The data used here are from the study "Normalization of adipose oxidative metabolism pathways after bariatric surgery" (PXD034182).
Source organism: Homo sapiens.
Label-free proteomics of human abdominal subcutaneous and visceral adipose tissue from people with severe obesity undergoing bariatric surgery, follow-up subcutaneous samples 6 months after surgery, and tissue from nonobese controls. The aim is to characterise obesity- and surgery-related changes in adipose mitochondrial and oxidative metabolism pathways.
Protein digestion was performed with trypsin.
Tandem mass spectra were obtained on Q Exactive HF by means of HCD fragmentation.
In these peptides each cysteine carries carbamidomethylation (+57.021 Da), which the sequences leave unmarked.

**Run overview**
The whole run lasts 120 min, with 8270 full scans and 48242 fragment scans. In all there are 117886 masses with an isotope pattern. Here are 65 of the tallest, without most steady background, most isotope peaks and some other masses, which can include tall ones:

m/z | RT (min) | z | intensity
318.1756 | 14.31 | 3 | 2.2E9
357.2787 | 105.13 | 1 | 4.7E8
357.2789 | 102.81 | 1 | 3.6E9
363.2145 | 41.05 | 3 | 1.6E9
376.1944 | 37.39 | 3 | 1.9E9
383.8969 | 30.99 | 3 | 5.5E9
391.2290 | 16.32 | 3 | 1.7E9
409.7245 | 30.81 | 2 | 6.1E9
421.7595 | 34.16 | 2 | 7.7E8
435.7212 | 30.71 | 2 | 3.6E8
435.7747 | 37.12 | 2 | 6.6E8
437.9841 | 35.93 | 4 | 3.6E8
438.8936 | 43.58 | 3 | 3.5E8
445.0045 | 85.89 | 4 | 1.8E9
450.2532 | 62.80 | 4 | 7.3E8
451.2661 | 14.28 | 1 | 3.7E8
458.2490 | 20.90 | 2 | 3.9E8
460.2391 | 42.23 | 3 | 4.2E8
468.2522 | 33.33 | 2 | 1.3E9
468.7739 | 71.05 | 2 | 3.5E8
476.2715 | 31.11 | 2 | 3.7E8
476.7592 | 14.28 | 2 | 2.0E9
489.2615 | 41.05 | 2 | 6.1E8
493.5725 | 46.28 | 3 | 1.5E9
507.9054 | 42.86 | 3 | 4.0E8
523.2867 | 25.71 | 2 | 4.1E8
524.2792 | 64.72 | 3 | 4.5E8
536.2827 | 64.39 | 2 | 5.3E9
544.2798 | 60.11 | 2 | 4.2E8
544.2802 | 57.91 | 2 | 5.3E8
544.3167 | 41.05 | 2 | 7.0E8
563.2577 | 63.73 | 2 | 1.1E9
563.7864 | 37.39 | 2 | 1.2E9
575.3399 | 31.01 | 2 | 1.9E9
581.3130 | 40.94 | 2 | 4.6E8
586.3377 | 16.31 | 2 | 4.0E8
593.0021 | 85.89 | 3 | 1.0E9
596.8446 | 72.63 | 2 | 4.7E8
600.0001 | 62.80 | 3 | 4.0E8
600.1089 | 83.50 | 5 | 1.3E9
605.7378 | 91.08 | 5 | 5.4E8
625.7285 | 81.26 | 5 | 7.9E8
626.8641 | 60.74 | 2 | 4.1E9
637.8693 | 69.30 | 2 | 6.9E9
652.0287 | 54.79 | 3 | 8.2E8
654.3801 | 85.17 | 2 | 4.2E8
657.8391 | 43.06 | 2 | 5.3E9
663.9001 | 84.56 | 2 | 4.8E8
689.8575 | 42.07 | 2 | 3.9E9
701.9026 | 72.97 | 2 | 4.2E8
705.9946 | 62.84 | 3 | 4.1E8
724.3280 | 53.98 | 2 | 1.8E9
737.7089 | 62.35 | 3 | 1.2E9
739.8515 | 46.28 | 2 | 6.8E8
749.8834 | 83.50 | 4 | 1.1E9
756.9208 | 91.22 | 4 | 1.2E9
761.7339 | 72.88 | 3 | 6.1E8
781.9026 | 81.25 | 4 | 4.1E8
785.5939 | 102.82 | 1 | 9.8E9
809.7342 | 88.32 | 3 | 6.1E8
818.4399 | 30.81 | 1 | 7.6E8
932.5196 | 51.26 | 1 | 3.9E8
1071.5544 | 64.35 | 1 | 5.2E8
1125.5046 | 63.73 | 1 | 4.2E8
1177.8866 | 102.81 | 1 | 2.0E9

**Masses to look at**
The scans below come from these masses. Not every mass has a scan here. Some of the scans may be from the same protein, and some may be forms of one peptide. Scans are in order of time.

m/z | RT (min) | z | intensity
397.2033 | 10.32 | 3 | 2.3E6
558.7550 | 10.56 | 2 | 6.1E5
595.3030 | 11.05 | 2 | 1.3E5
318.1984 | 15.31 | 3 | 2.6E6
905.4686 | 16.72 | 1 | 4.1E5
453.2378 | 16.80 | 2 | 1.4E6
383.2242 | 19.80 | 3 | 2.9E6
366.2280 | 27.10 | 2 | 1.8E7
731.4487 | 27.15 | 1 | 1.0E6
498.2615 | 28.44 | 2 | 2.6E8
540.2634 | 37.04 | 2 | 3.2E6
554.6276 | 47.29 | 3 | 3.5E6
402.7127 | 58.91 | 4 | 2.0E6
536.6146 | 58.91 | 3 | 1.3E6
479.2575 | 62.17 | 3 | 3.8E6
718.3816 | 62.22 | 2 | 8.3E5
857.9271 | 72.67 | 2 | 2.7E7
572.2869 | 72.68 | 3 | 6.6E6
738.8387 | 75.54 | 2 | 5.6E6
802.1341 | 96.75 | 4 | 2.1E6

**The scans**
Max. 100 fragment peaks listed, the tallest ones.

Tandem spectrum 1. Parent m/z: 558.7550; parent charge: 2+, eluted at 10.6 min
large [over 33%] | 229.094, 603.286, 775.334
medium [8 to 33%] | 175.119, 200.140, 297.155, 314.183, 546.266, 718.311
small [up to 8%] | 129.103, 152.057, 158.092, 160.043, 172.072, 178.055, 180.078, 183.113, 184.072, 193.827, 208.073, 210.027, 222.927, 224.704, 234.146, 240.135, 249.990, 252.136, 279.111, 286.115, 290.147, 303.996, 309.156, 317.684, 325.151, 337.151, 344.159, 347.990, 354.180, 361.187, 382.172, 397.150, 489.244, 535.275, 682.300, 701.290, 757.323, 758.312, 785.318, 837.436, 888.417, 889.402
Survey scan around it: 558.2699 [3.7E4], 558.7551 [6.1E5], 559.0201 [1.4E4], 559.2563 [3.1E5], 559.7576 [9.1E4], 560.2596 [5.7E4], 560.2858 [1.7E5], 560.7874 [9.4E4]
What each peak is: y1 175.119, y2 290.147, y3 361.187, y5 489.244, y6 546.266, y7 603.286, y8 718.311, y9 775.334, y10 888.417, b3 229.094, y1-NH3 158.092, y3-NH3 344.159, y8-NH3 701.290, y9-H2O 757.323, y9-NH3 758.312, b4-NH3 325.151, b5-NH3 382.172, int(GN) 172.072
Putative peptide: GGNIGDGGGAADR [0.99]
Source protein: Transitional endoplasmic reticulum ATPase (VCP, P55072)

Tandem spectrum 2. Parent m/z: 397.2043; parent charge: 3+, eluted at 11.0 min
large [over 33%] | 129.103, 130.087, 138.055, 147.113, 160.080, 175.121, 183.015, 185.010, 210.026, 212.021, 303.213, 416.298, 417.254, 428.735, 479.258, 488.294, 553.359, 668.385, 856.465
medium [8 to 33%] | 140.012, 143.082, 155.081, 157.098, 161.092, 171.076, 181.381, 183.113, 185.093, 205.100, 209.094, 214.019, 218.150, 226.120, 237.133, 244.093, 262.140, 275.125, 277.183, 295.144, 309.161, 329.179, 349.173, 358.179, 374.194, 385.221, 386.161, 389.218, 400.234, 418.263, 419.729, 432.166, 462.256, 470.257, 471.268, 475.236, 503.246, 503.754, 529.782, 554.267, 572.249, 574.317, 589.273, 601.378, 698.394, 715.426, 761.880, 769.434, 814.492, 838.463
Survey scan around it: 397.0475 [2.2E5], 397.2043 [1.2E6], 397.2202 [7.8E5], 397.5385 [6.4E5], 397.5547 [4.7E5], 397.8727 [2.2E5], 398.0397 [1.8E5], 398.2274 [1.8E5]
What each peak is: y1 175.121, y2 303.213, y3 416.298, y4 553.359, y4++ 277.183, y5 668.385, y6 769.434, y6++ 385.221, y7 856.465, y7++ 428.735, y8++ 479.258, y9++ 529.782, y7-H2O 838.463, y7-H2O++ 419.729, y8-H2O++ 470.257, a2 205.100
Putative peptide: MTTSTDHLKR [0.99]
Source protein: Integrin alpha-1 (ITGA1, P56199)
Likely interfering peptide: KCSVNLANKR, charge 3, m/z 397.22; its peaks: y3 417.254, b4 475.236, y4 488.294, b5 589.273, y5 601.378, y6 715.426, y7 814.492

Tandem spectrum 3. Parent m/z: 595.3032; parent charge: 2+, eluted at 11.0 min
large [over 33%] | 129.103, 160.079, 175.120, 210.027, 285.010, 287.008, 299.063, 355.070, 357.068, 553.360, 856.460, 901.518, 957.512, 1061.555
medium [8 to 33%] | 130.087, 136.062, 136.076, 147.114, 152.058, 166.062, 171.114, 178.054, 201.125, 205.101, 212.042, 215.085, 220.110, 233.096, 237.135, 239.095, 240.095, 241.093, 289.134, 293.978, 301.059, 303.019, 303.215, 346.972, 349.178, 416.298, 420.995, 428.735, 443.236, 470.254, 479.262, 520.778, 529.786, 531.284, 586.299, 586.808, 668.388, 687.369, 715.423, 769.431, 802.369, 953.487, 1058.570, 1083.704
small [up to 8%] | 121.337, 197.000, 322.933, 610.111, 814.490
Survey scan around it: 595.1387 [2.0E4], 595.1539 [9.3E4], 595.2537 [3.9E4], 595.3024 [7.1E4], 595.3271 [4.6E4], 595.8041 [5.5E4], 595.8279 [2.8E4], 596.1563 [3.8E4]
The same neutral mass as scan 2, in a different charge state and at about the same time. Recurring here: that scan's y3, y4, y5, y6, y7, y7++, y8++ and y9++.
What each peak is: y1 175.120, y2 303.215, y3 416.298, y4 553.360, y5 668.388, y6 769.431, y7 856.460, y7++ 428.735, y8 957.512, y8++ 479.262, y9 1058.570, y9++ 529.786, b2 233.096, y8-H2O++ 470.254, y9-H2O++ 520.778, b2-H2O 215.085, a2 205.101, prec-H2O++ 586.299
Putative peptide: MTTSTDHLKR [0.99]
Source protein: Integrin alpha-1 (ITGA1, P56199)

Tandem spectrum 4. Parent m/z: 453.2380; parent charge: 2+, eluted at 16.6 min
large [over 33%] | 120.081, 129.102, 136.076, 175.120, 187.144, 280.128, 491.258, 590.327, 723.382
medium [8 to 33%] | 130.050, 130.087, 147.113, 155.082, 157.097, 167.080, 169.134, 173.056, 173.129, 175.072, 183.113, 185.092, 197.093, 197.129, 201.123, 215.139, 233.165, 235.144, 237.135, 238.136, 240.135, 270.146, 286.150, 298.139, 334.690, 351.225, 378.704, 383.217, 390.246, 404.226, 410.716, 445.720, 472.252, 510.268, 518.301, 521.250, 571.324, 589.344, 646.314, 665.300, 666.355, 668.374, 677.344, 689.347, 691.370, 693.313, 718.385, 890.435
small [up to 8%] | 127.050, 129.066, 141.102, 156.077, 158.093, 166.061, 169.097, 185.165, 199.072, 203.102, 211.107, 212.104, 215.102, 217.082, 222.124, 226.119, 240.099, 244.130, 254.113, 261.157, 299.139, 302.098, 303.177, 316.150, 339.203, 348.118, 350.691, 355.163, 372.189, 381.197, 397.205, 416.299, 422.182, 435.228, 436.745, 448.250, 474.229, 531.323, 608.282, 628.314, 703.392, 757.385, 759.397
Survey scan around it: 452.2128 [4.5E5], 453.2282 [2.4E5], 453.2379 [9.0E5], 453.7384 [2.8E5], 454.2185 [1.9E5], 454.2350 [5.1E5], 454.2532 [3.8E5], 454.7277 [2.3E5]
What each peak is: y1 175.120, y2 303.177, y3 404.226, y4 491.258, y5 590.327, y6 691.370, b2 215.102, b3 316.150, y1-NH3 158.093, y2-NH3 286.150, y4-NH3 474.229, b2-H2O 197.093, b3-H2O 298.139, b4-H2O 397.205
Putative peptide: [+42.0106]-ATTVSTQR [0.99]
Source protein: Toll-interacting protein (TOLLIP, Q9H0E2)

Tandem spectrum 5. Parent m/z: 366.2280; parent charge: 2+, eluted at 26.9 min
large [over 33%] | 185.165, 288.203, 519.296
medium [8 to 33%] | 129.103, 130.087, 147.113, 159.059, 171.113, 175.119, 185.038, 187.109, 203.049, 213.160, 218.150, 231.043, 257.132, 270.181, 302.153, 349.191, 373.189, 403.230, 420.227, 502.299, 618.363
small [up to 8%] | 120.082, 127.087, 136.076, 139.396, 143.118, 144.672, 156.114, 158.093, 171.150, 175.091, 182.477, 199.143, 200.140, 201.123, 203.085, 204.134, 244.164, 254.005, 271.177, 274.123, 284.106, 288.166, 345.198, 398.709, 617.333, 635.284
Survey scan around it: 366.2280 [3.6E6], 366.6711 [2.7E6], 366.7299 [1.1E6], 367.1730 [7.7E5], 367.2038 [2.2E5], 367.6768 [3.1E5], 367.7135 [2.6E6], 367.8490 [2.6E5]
What each peak is: y1 147.113, y2 218.150, y3 349.191, y4 420.227, y5 519.296, y6 618.363, b2 213.160, y1-H2O 129.103, y1-NH3 130.087, y2-H2O 200.140, y2-NH3 201.123, a2 185.165, int(VA-CO) 143.118, int(VA) 171.113, int(VV-CO) 171.150, int(AM-CO) 175.091, int(VV) 199.143, int(AM) 203.085, int(VVA) 270.181, int(AMA) 274.123, int(VAM) 302.153, int(VAMA) 373.189
Putative peptide: IVVAMAK [0.99]
Source protein: Enoyl-CoA hydratase, mitochondrial (ECHS1, P30084)

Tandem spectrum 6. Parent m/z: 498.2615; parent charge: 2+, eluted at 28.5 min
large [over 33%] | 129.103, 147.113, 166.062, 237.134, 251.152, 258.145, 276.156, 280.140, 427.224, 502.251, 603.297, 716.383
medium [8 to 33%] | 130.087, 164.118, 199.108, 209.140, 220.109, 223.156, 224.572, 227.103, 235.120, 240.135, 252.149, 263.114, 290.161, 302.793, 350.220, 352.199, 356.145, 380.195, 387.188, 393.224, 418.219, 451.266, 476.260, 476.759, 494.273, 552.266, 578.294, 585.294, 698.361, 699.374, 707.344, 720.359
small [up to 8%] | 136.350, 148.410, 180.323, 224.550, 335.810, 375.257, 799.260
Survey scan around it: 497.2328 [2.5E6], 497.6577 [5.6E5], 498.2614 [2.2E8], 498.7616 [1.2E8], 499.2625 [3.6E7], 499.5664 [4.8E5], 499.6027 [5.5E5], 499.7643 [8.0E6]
What each peak is: nothing assigned
Putative peptide: no reliable match

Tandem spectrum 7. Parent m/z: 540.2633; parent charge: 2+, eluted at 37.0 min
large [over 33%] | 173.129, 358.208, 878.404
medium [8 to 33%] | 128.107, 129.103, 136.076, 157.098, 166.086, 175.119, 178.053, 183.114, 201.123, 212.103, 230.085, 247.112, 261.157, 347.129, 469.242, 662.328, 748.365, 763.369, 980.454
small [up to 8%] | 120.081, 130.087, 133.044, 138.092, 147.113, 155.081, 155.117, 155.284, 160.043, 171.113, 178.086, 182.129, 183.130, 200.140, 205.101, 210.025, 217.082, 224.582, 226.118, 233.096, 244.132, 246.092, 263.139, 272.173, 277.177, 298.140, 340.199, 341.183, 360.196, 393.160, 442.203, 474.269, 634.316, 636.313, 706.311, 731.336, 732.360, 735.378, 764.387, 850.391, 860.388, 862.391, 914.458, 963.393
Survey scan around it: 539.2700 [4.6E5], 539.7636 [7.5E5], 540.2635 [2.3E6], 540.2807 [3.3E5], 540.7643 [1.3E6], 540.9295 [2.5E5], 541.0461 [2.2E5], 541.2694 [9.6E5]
What each peak is: y1 147.113, y2 261.157, y3 358.208, y4++ 244.132, y5 634.316, y6 748.365, y8 980.454, b2 201.123, y1-H2O 129.103, y1-NH3 130.087, y3-H2O 340.199, y3-NH3 341.183, y4-H2O 469.242, y6-NH3 731.336, y7-NH3 862.391, b2-H2O 183.114, a2 173.129, int(TM-CO) 205.101, int(PN) 212.103, int(TM) 233.096, int(MN) 246.092, int(MNF) 393.160, F immonium 120.081
Putative peptide: VTMNFEPNK [0.99]
Source protein: Integrin alpha-1 (ITGA1, P56199)

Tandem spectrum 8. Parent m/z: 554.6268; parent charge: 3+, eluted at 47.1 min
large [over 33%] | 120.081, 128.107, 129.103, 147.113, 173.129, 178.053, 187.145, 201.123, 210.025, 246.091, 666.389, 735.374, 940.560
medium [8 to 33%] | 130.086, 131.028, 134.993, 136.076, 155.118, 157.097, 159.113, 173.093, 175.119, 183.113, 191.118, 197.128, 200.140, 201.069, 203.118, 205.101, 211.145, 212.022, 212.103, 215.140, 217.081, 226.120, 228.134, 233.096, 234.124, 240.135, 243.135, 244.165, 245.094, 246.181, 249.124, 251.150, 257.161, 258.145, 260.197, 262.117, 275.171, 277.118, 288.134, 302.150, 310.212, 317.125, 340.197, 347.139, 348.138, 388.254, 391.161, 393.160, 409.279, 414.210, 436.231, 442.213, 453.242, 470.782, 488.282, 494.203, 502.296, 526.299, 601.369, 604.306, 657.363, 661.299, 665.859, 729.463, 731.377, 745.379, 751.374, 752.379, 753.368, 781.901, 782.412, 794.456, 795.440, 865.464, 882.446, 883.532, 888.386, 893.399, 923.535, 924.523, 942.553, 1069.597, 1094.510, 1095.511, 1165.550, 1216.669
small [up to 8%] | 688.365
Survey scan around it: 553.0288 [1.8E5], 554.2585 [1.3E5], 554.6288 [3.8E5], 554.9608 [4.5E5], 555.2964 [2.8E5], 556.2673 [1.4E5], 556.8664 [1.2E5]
Relative to scan 7, this peptide measures about 582.35 Da heavier. Shared peaks include scan 7's b2 and y1. Shifted by that mass: that scan's y3 to 940.560 (y8 here), y5 to 1216.669 (y10 here).
What each peak is: y1 147.113, y2 275.171, y3 388.254, y4 502.296, y5 601.369, y6 729.463, y8 940.560, y8++ 470.782, y9 1069.597, y10 1216.669, y11++ 665.859, y12++ 731.377, y13++ 781.901, b2 201.123, y1-H2O 129.103, y1-NH3 130.086, y2-H2O 257.161, y2-NH3 258.145, y4-NH3++ 243.135, y8-NH3 923.535, y9-H2O++ 526.299, b2-H2O 183.113, a2 173.129, int(PNK) 340.197, int(TMN) 347.139, int(NFE) 391.161, int(MNF) 393.160, int(TMNF) 494.203, int(PNKVNI) 666.389, F immonium 120.081
Putative peptide: VTMNFEPNKVNIQK [0.99]
Source protein: Integrin alpha-1 (ITGA1, P56199)

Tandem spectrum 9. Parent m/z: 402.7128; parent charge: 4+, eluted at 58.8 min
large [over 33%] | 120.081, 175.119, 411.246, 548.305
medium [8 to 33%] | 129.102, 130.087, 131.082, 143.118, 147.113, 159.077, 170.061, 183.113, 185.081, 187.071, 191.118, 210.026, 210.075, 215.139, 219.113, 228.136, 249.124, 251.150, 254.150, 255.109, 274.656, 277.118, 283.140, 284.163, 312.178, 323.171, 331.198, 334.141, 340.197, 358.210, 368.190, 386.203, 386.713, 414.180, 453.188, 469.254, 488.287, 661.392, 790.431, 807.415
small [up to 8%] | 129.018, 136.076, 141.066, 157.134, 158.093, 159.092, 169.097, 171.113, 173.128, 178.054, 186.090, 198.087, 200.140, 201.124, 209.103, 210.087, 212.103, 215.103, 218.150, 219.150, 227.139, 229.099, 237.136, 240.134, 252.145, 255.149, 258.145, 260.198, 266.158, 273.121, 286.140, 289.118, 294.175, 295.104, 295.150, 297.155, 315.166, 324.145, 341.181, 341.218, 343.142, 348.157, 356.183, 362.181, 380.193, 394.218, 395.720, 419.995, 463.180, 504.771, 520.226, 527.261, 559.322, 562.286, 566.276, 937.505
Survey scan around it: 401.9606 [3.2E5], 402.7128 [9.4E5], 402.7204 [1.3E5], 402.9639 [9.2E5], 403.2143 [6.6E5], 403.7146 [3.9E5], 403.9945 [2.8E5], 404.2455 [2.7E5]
What each peak is: y1 175.119, y2 312.178, y3 411.246, y4 548.305, y4++ 274.656, y5 661.392, y5++ 331.198, y6 790.431, y6++ 395.720, y7 937.505, y7++ 469.254, y8++ 504.771, y9++ 562.286, b3 228.136, b4 315.166, b5 386.203, y1-NH3 158.093, y2-NH3 295.150, y3-NH3 394.218, y6-H2O++ 386.713, b4-H2O 297.155, b5-H2O 368.190, a3 200.140, a5 358.210, int(SA-CO) 131.082, int(SA-H2O) 141.066, int(GL-CO) 143.118, int(SA) 159.077, int(GL) 171.113, int(LS-CO) 173.128, int(LS-H2O) 183.113, int(DA) 187.071, int(AF-CO) 191.118, int(LS) 201.124, int(VD) 215.103, int(AF) 219.113, int(HV) 237.136, int(GLS-H2O) 240.134, int(FE-CO) 249.124, int(IH) 251.150, int(GLS) 258.145, int(FE) 277.118, int(AVD) 286.140, int(DAF) 334.141, int(AFE) 348.157, int(EIH-H2O) 362.181, int(EIH) 380.193, int(DAFE) 463.180, int(FEIH) 527.261, F immonium 120.081
Putative peptide: GGLSAVDAFEIHVHR [0.99]
Source protein: Dystroglycan 1 (DAG1, Q14118)

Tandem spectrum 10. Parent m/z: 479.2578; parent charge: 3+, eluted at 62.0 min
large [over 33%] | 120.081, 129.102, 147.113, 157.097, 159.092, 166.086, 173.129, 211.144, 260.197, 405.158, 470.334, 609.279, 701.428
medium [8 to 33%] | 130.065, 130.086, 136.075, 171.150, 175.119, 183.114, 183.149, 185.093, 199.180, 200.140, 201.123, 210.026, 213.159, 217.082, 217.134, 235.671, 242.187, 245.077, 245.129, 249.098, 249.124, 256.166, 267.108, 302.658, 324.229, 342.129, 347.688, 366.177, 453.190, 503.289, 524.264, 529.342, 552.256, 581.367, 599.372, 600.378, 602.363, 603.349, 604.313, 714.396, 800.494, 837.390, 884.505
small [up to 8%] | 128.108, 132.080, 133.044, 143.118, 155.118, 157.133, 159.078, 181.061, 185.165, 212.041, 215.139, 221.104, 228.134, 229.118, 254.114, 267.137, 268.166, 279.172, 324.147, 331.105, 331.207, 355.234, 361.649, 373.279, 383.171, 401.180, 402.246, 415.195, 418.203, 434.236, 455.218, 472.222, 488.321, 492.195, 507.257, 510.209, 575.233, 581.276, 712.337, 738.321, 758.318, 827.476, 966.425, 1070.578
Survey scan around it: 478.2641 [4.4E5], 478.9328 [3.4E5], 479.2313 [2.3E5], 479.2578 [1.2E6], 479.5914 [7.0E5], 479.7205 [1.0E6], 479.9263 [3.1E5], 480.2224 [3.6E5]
What each peak is: y1 147.113, y2 260.197, y3 373.279, y4 470.334, y4++ 235.671, y5 599.372, y6 714.396, y7 827.476, y8 884.505, y9 1070.578, b2 229.118, b3 366.177, b4 552.256, b5 609.279, b7 837.390, b8 966.425, y1-H2O 129.102, y1-NH3 130.086, y2-H2O 242.187, y5-H2O 581.367, a2 201.123, a4 524.264, int(PLL) 324.229, int(DEP) 342.129, int(EHW) 453.190, int(EHWG) 510.209, W immonium 159.092
Putative peptide: VEHWGLDEPLLK [0.99]
Source protein: HLA class II histocompatibility antigen, DR alpha chain (HLA-DRA, P01903) (or a close relative)

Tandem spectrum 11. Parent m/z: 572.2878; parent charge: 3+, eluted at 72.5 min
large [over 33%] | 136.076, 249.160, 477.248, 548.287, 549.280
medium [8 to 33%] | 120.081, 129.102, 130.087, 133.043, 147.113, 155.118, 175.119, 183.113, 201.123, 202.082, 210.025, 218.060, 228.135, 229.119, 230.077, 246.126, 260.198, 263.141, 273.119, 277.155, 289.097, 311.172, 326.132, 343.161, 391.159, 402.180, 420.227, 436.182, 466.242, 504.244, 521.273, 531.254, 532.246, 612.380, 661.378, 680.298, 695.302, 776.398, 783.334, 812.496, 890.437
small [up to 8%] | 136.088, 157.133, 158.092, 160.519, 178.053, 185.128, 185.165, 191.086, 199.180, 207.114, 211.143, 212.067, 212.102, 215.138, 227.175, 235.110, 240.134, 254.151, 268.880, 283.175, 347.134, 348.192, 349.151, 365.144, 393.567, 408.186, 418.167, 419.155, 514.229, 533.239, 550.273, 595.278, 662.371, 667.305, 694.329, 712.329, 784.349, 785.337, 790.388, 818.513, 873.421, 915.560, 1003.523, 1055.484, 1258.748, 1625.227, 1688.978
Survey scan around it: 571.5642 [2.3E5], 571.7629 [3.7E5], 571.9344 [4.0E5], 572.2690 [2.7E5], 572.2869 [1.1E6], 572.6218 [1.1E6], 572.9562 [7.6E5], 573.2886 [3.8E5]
What each peak is: y1 147.113, y2 260.198, y3 420.227, y4 477.248, y5 548.287, y7 776.398, y8 890.437, y9 1003.523, b2 277.155, b6 712.329, y1-H2O 129.102, y1-NH3 130.087, y8-NH3 873.421, b5-H2O 531.254, b5-NH3 532.246, b6-NH3 695.302, a2 249.160, int(LA-CO) 157.133, int(LA) 185.128, int(DL-CO) 201.123, int(SN) 202.082, int(AY-CO) 207.114, int(GC) 218.060, int(LN) 228.135, int(DL) 229.119, int(ND) 230.077, int(AY) 235.110, int(SNA) 273.119, int(AGC) 289.097, int(LND) 343.161, int(YSN-H2O) 347.134, int(AYL) 348.192, int(NAY) 349.151, int(YSN) 365.144, int(LAGC) 402.180, int(YSNA) 436.182, C(cam) immonium 133.043, Y immonium 136.076
Putative peptide: LYSNAYLNDLAGCIK [0.99]
Source protein: Aldehyde dehydrogenase 1A1 (ALDH1A1, P00352)

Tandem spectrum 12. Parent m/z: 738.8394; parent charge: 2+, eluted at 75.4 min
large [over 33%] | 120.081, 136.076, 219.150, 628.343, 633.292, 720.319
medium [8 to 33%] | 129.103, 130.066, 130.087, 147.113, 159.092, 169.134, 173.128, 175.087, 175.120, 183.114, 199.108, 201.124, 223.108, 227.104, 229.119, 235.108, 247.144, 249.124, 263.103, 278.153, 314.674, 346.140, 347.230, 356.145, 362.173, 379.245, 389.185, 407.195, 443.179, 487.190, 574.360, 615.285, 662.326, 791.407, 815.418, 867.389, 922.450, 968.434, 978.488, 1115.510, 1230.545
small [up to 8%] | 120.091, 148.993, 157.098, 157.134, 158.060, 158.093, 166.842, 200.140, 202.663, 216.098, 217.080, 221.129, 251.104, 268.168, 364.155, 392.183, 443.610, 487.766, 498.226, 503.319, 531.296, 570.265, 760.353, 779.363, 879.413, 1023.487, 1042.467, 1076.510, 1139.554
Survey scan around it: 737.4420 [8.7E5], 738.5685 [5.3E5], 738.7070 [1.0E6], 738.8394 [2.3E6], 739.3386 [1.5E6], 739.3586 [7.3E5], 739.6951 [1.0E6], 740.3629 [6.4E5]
What each peak is: y1 147.113, y2 278.153, y3 407.195, y5 633.292, y6 720.319, y7 867.389, y8 968.434, y9 1115.510, y10 1230.545, b2 247.144, b3 362.173, y1-H2O 129.103, y1-NH3 130.087, y3-H2O 389.185, y5-H2O 615.285, a2 219.150, int(PE-CO) 199.108, int(FT-CO) 221.129, int(PE) 227.104, int(FS) 235.108, int(FT) 249.124, int(FD) 263.103, int(PEE) 356.145, int(SPEE) 443.179, F immonium 120.081
Putative peptide: VFDFTFSPEEMK [0.99]
Source protein: Aldo-keto reductase family 1 member A1 (AKR1A1, P14550)

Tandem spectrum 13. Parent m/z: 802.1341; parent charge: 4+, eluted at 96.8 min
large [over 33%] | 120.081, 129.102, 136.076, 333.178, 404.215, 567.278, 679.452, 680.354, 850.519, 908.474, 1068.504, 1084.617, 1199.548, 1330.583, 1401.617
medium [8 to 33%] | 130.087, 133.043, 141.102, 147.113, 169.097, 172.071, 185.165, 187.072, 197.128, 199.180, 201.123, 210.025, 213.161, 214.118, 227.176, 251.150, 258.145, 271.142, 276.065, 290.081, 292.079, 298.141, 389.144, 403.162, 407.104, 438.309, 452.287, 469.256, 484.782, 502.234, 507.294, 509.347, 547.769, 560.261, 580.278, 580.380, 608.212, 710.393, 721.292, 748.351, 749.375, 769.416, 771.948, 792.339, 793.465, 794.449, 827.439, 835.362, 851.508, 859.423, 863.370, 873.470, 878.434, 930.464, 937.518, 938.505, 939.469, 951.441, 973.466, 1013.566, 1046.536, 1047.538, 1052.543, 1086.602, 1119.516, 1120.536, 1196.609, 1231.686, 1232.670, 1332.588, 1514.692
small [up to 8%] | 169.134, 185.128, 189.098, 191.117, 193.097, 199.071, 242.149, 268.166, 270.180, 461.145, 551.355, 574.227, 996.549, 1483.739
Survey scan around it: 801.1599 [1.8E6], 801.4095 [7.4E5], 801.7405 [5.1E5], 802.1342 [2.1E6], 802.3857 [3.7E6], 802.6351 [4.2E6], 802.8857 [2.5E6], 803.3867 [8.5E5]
What each peak is: y1 147.113, y3 333.178, y4 404.215, y5 567.278, y6 680.354, y8 908.474, y9 1068.504, y10 1199.548, y11 1330.583, y12 1401.617, y13 1514.692, b4 438.309, b5 509.347, b6 580.380, b7 679.452, b9 850.519, b10 1013.566, b10++ 507.294, b11 1084.617, b12 1231.686, y1-H2O 129.102, y1-NH3 130.087, y2-H2O 258.145, b10-NH3 996.549, int(PV-CO) 169.134, int(NG) 172.071, int(IA) 185.128, int(VI-CO) 185.165, int(GE) 187.072, int(PV) 197.128, int(II-CO) 199.180, int(VI) 213.161, int(VN) 214.118, int(II) 227.176, int(AAV) 242.149, int(VNG) 271.142, int(CD) 276.065, int(CE) 290.081, int(MC) 292.079, int(CEL) 403.162, int(MCD) 407.104, int(PVIAA) 452.287, int(CDII) 502.234, int(PVIAAV) 551.355, F immonium 120.081, C(cam) immonium 133.043, Y immonium 136.076
Putative peptide: KPVIAAVNGYAFGGGCELAMMCDIIYAGEK [0.99]
Source protein: Enoyl-CoA hydratase, mitochondrial (ECHS1, P30084)
Likely interfering peptide: HVEDVPAFQALGSLNDLQFFR, charge 3, m/z 801.74; its peaks: y3 469.256, b5 580.278, y7 939.469, y10 1196.609

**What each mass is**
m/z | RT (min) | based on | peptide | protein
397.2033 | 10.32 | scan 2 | MTTSTDHLKR | ITGA1
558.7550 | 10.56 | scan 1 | GGNIGDGGGAADR | VCP
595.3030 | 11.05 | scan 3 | MTTSTDHLKR | ITGA1
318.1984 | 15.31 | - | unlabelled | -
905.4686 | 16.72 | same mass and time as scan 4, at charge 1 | [+42.0106]-ATTVSTQR | TOLLIP
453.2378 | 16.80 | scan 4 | [+42.0106]-ATTVSTQR | TOLLIP
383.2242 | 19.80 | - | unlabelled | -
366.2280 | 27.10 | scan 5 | IVVAMAK | ECHS1
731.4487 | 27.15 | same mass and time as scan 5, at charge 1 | IVVAMAK | ECHS1
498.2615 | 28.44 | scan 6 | unlabelled | -
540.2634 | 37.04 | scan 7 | VTMNFEPNK | ITGA1
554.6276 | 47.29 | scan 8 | VTMNFEPNKVNIQK | ITGA1
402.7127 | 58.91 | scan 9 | GGLSAVDAFEIHVHR | DAG1
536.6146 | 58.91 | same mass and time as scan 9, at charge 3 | GGLSAVDAFEIHVHR | DAG1
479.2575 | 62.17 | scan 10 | VEHWGLDEPLLK | HLA-DRA (or a close relative)
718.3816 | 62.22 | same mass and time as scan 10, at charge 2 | VEHWGLDEPLLK | HLA-DRA (or a close relative)
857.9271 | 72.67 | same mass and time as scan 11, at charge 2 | LYSNAYLNDLAGCIK | ALDH1A1
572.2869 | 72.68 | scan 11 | LYSNAYLNDLAGCIK | ALDH1A1
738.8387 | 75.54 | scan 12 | VFDFTFSPEEMK | AKR1A1
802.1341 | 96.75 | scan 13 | KPVIAAVNGYAFGGGCELAMMCDIIYAGEK | ECHS1

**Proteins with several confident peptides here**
- Scans 2, 3, 7 and 8: 3 peptides of Integrin alpha-1 (ITGA1, P56199). These scans cover residues 672-685 and 1047-1056 of its 1179 residues.
- Scans 5 and 13: 2 peptides of Enoyl-CoA hydratase, mitochondrial (ECHS1, P30084). These scans cover residues 128-157 and 235-241 of its 290 residues.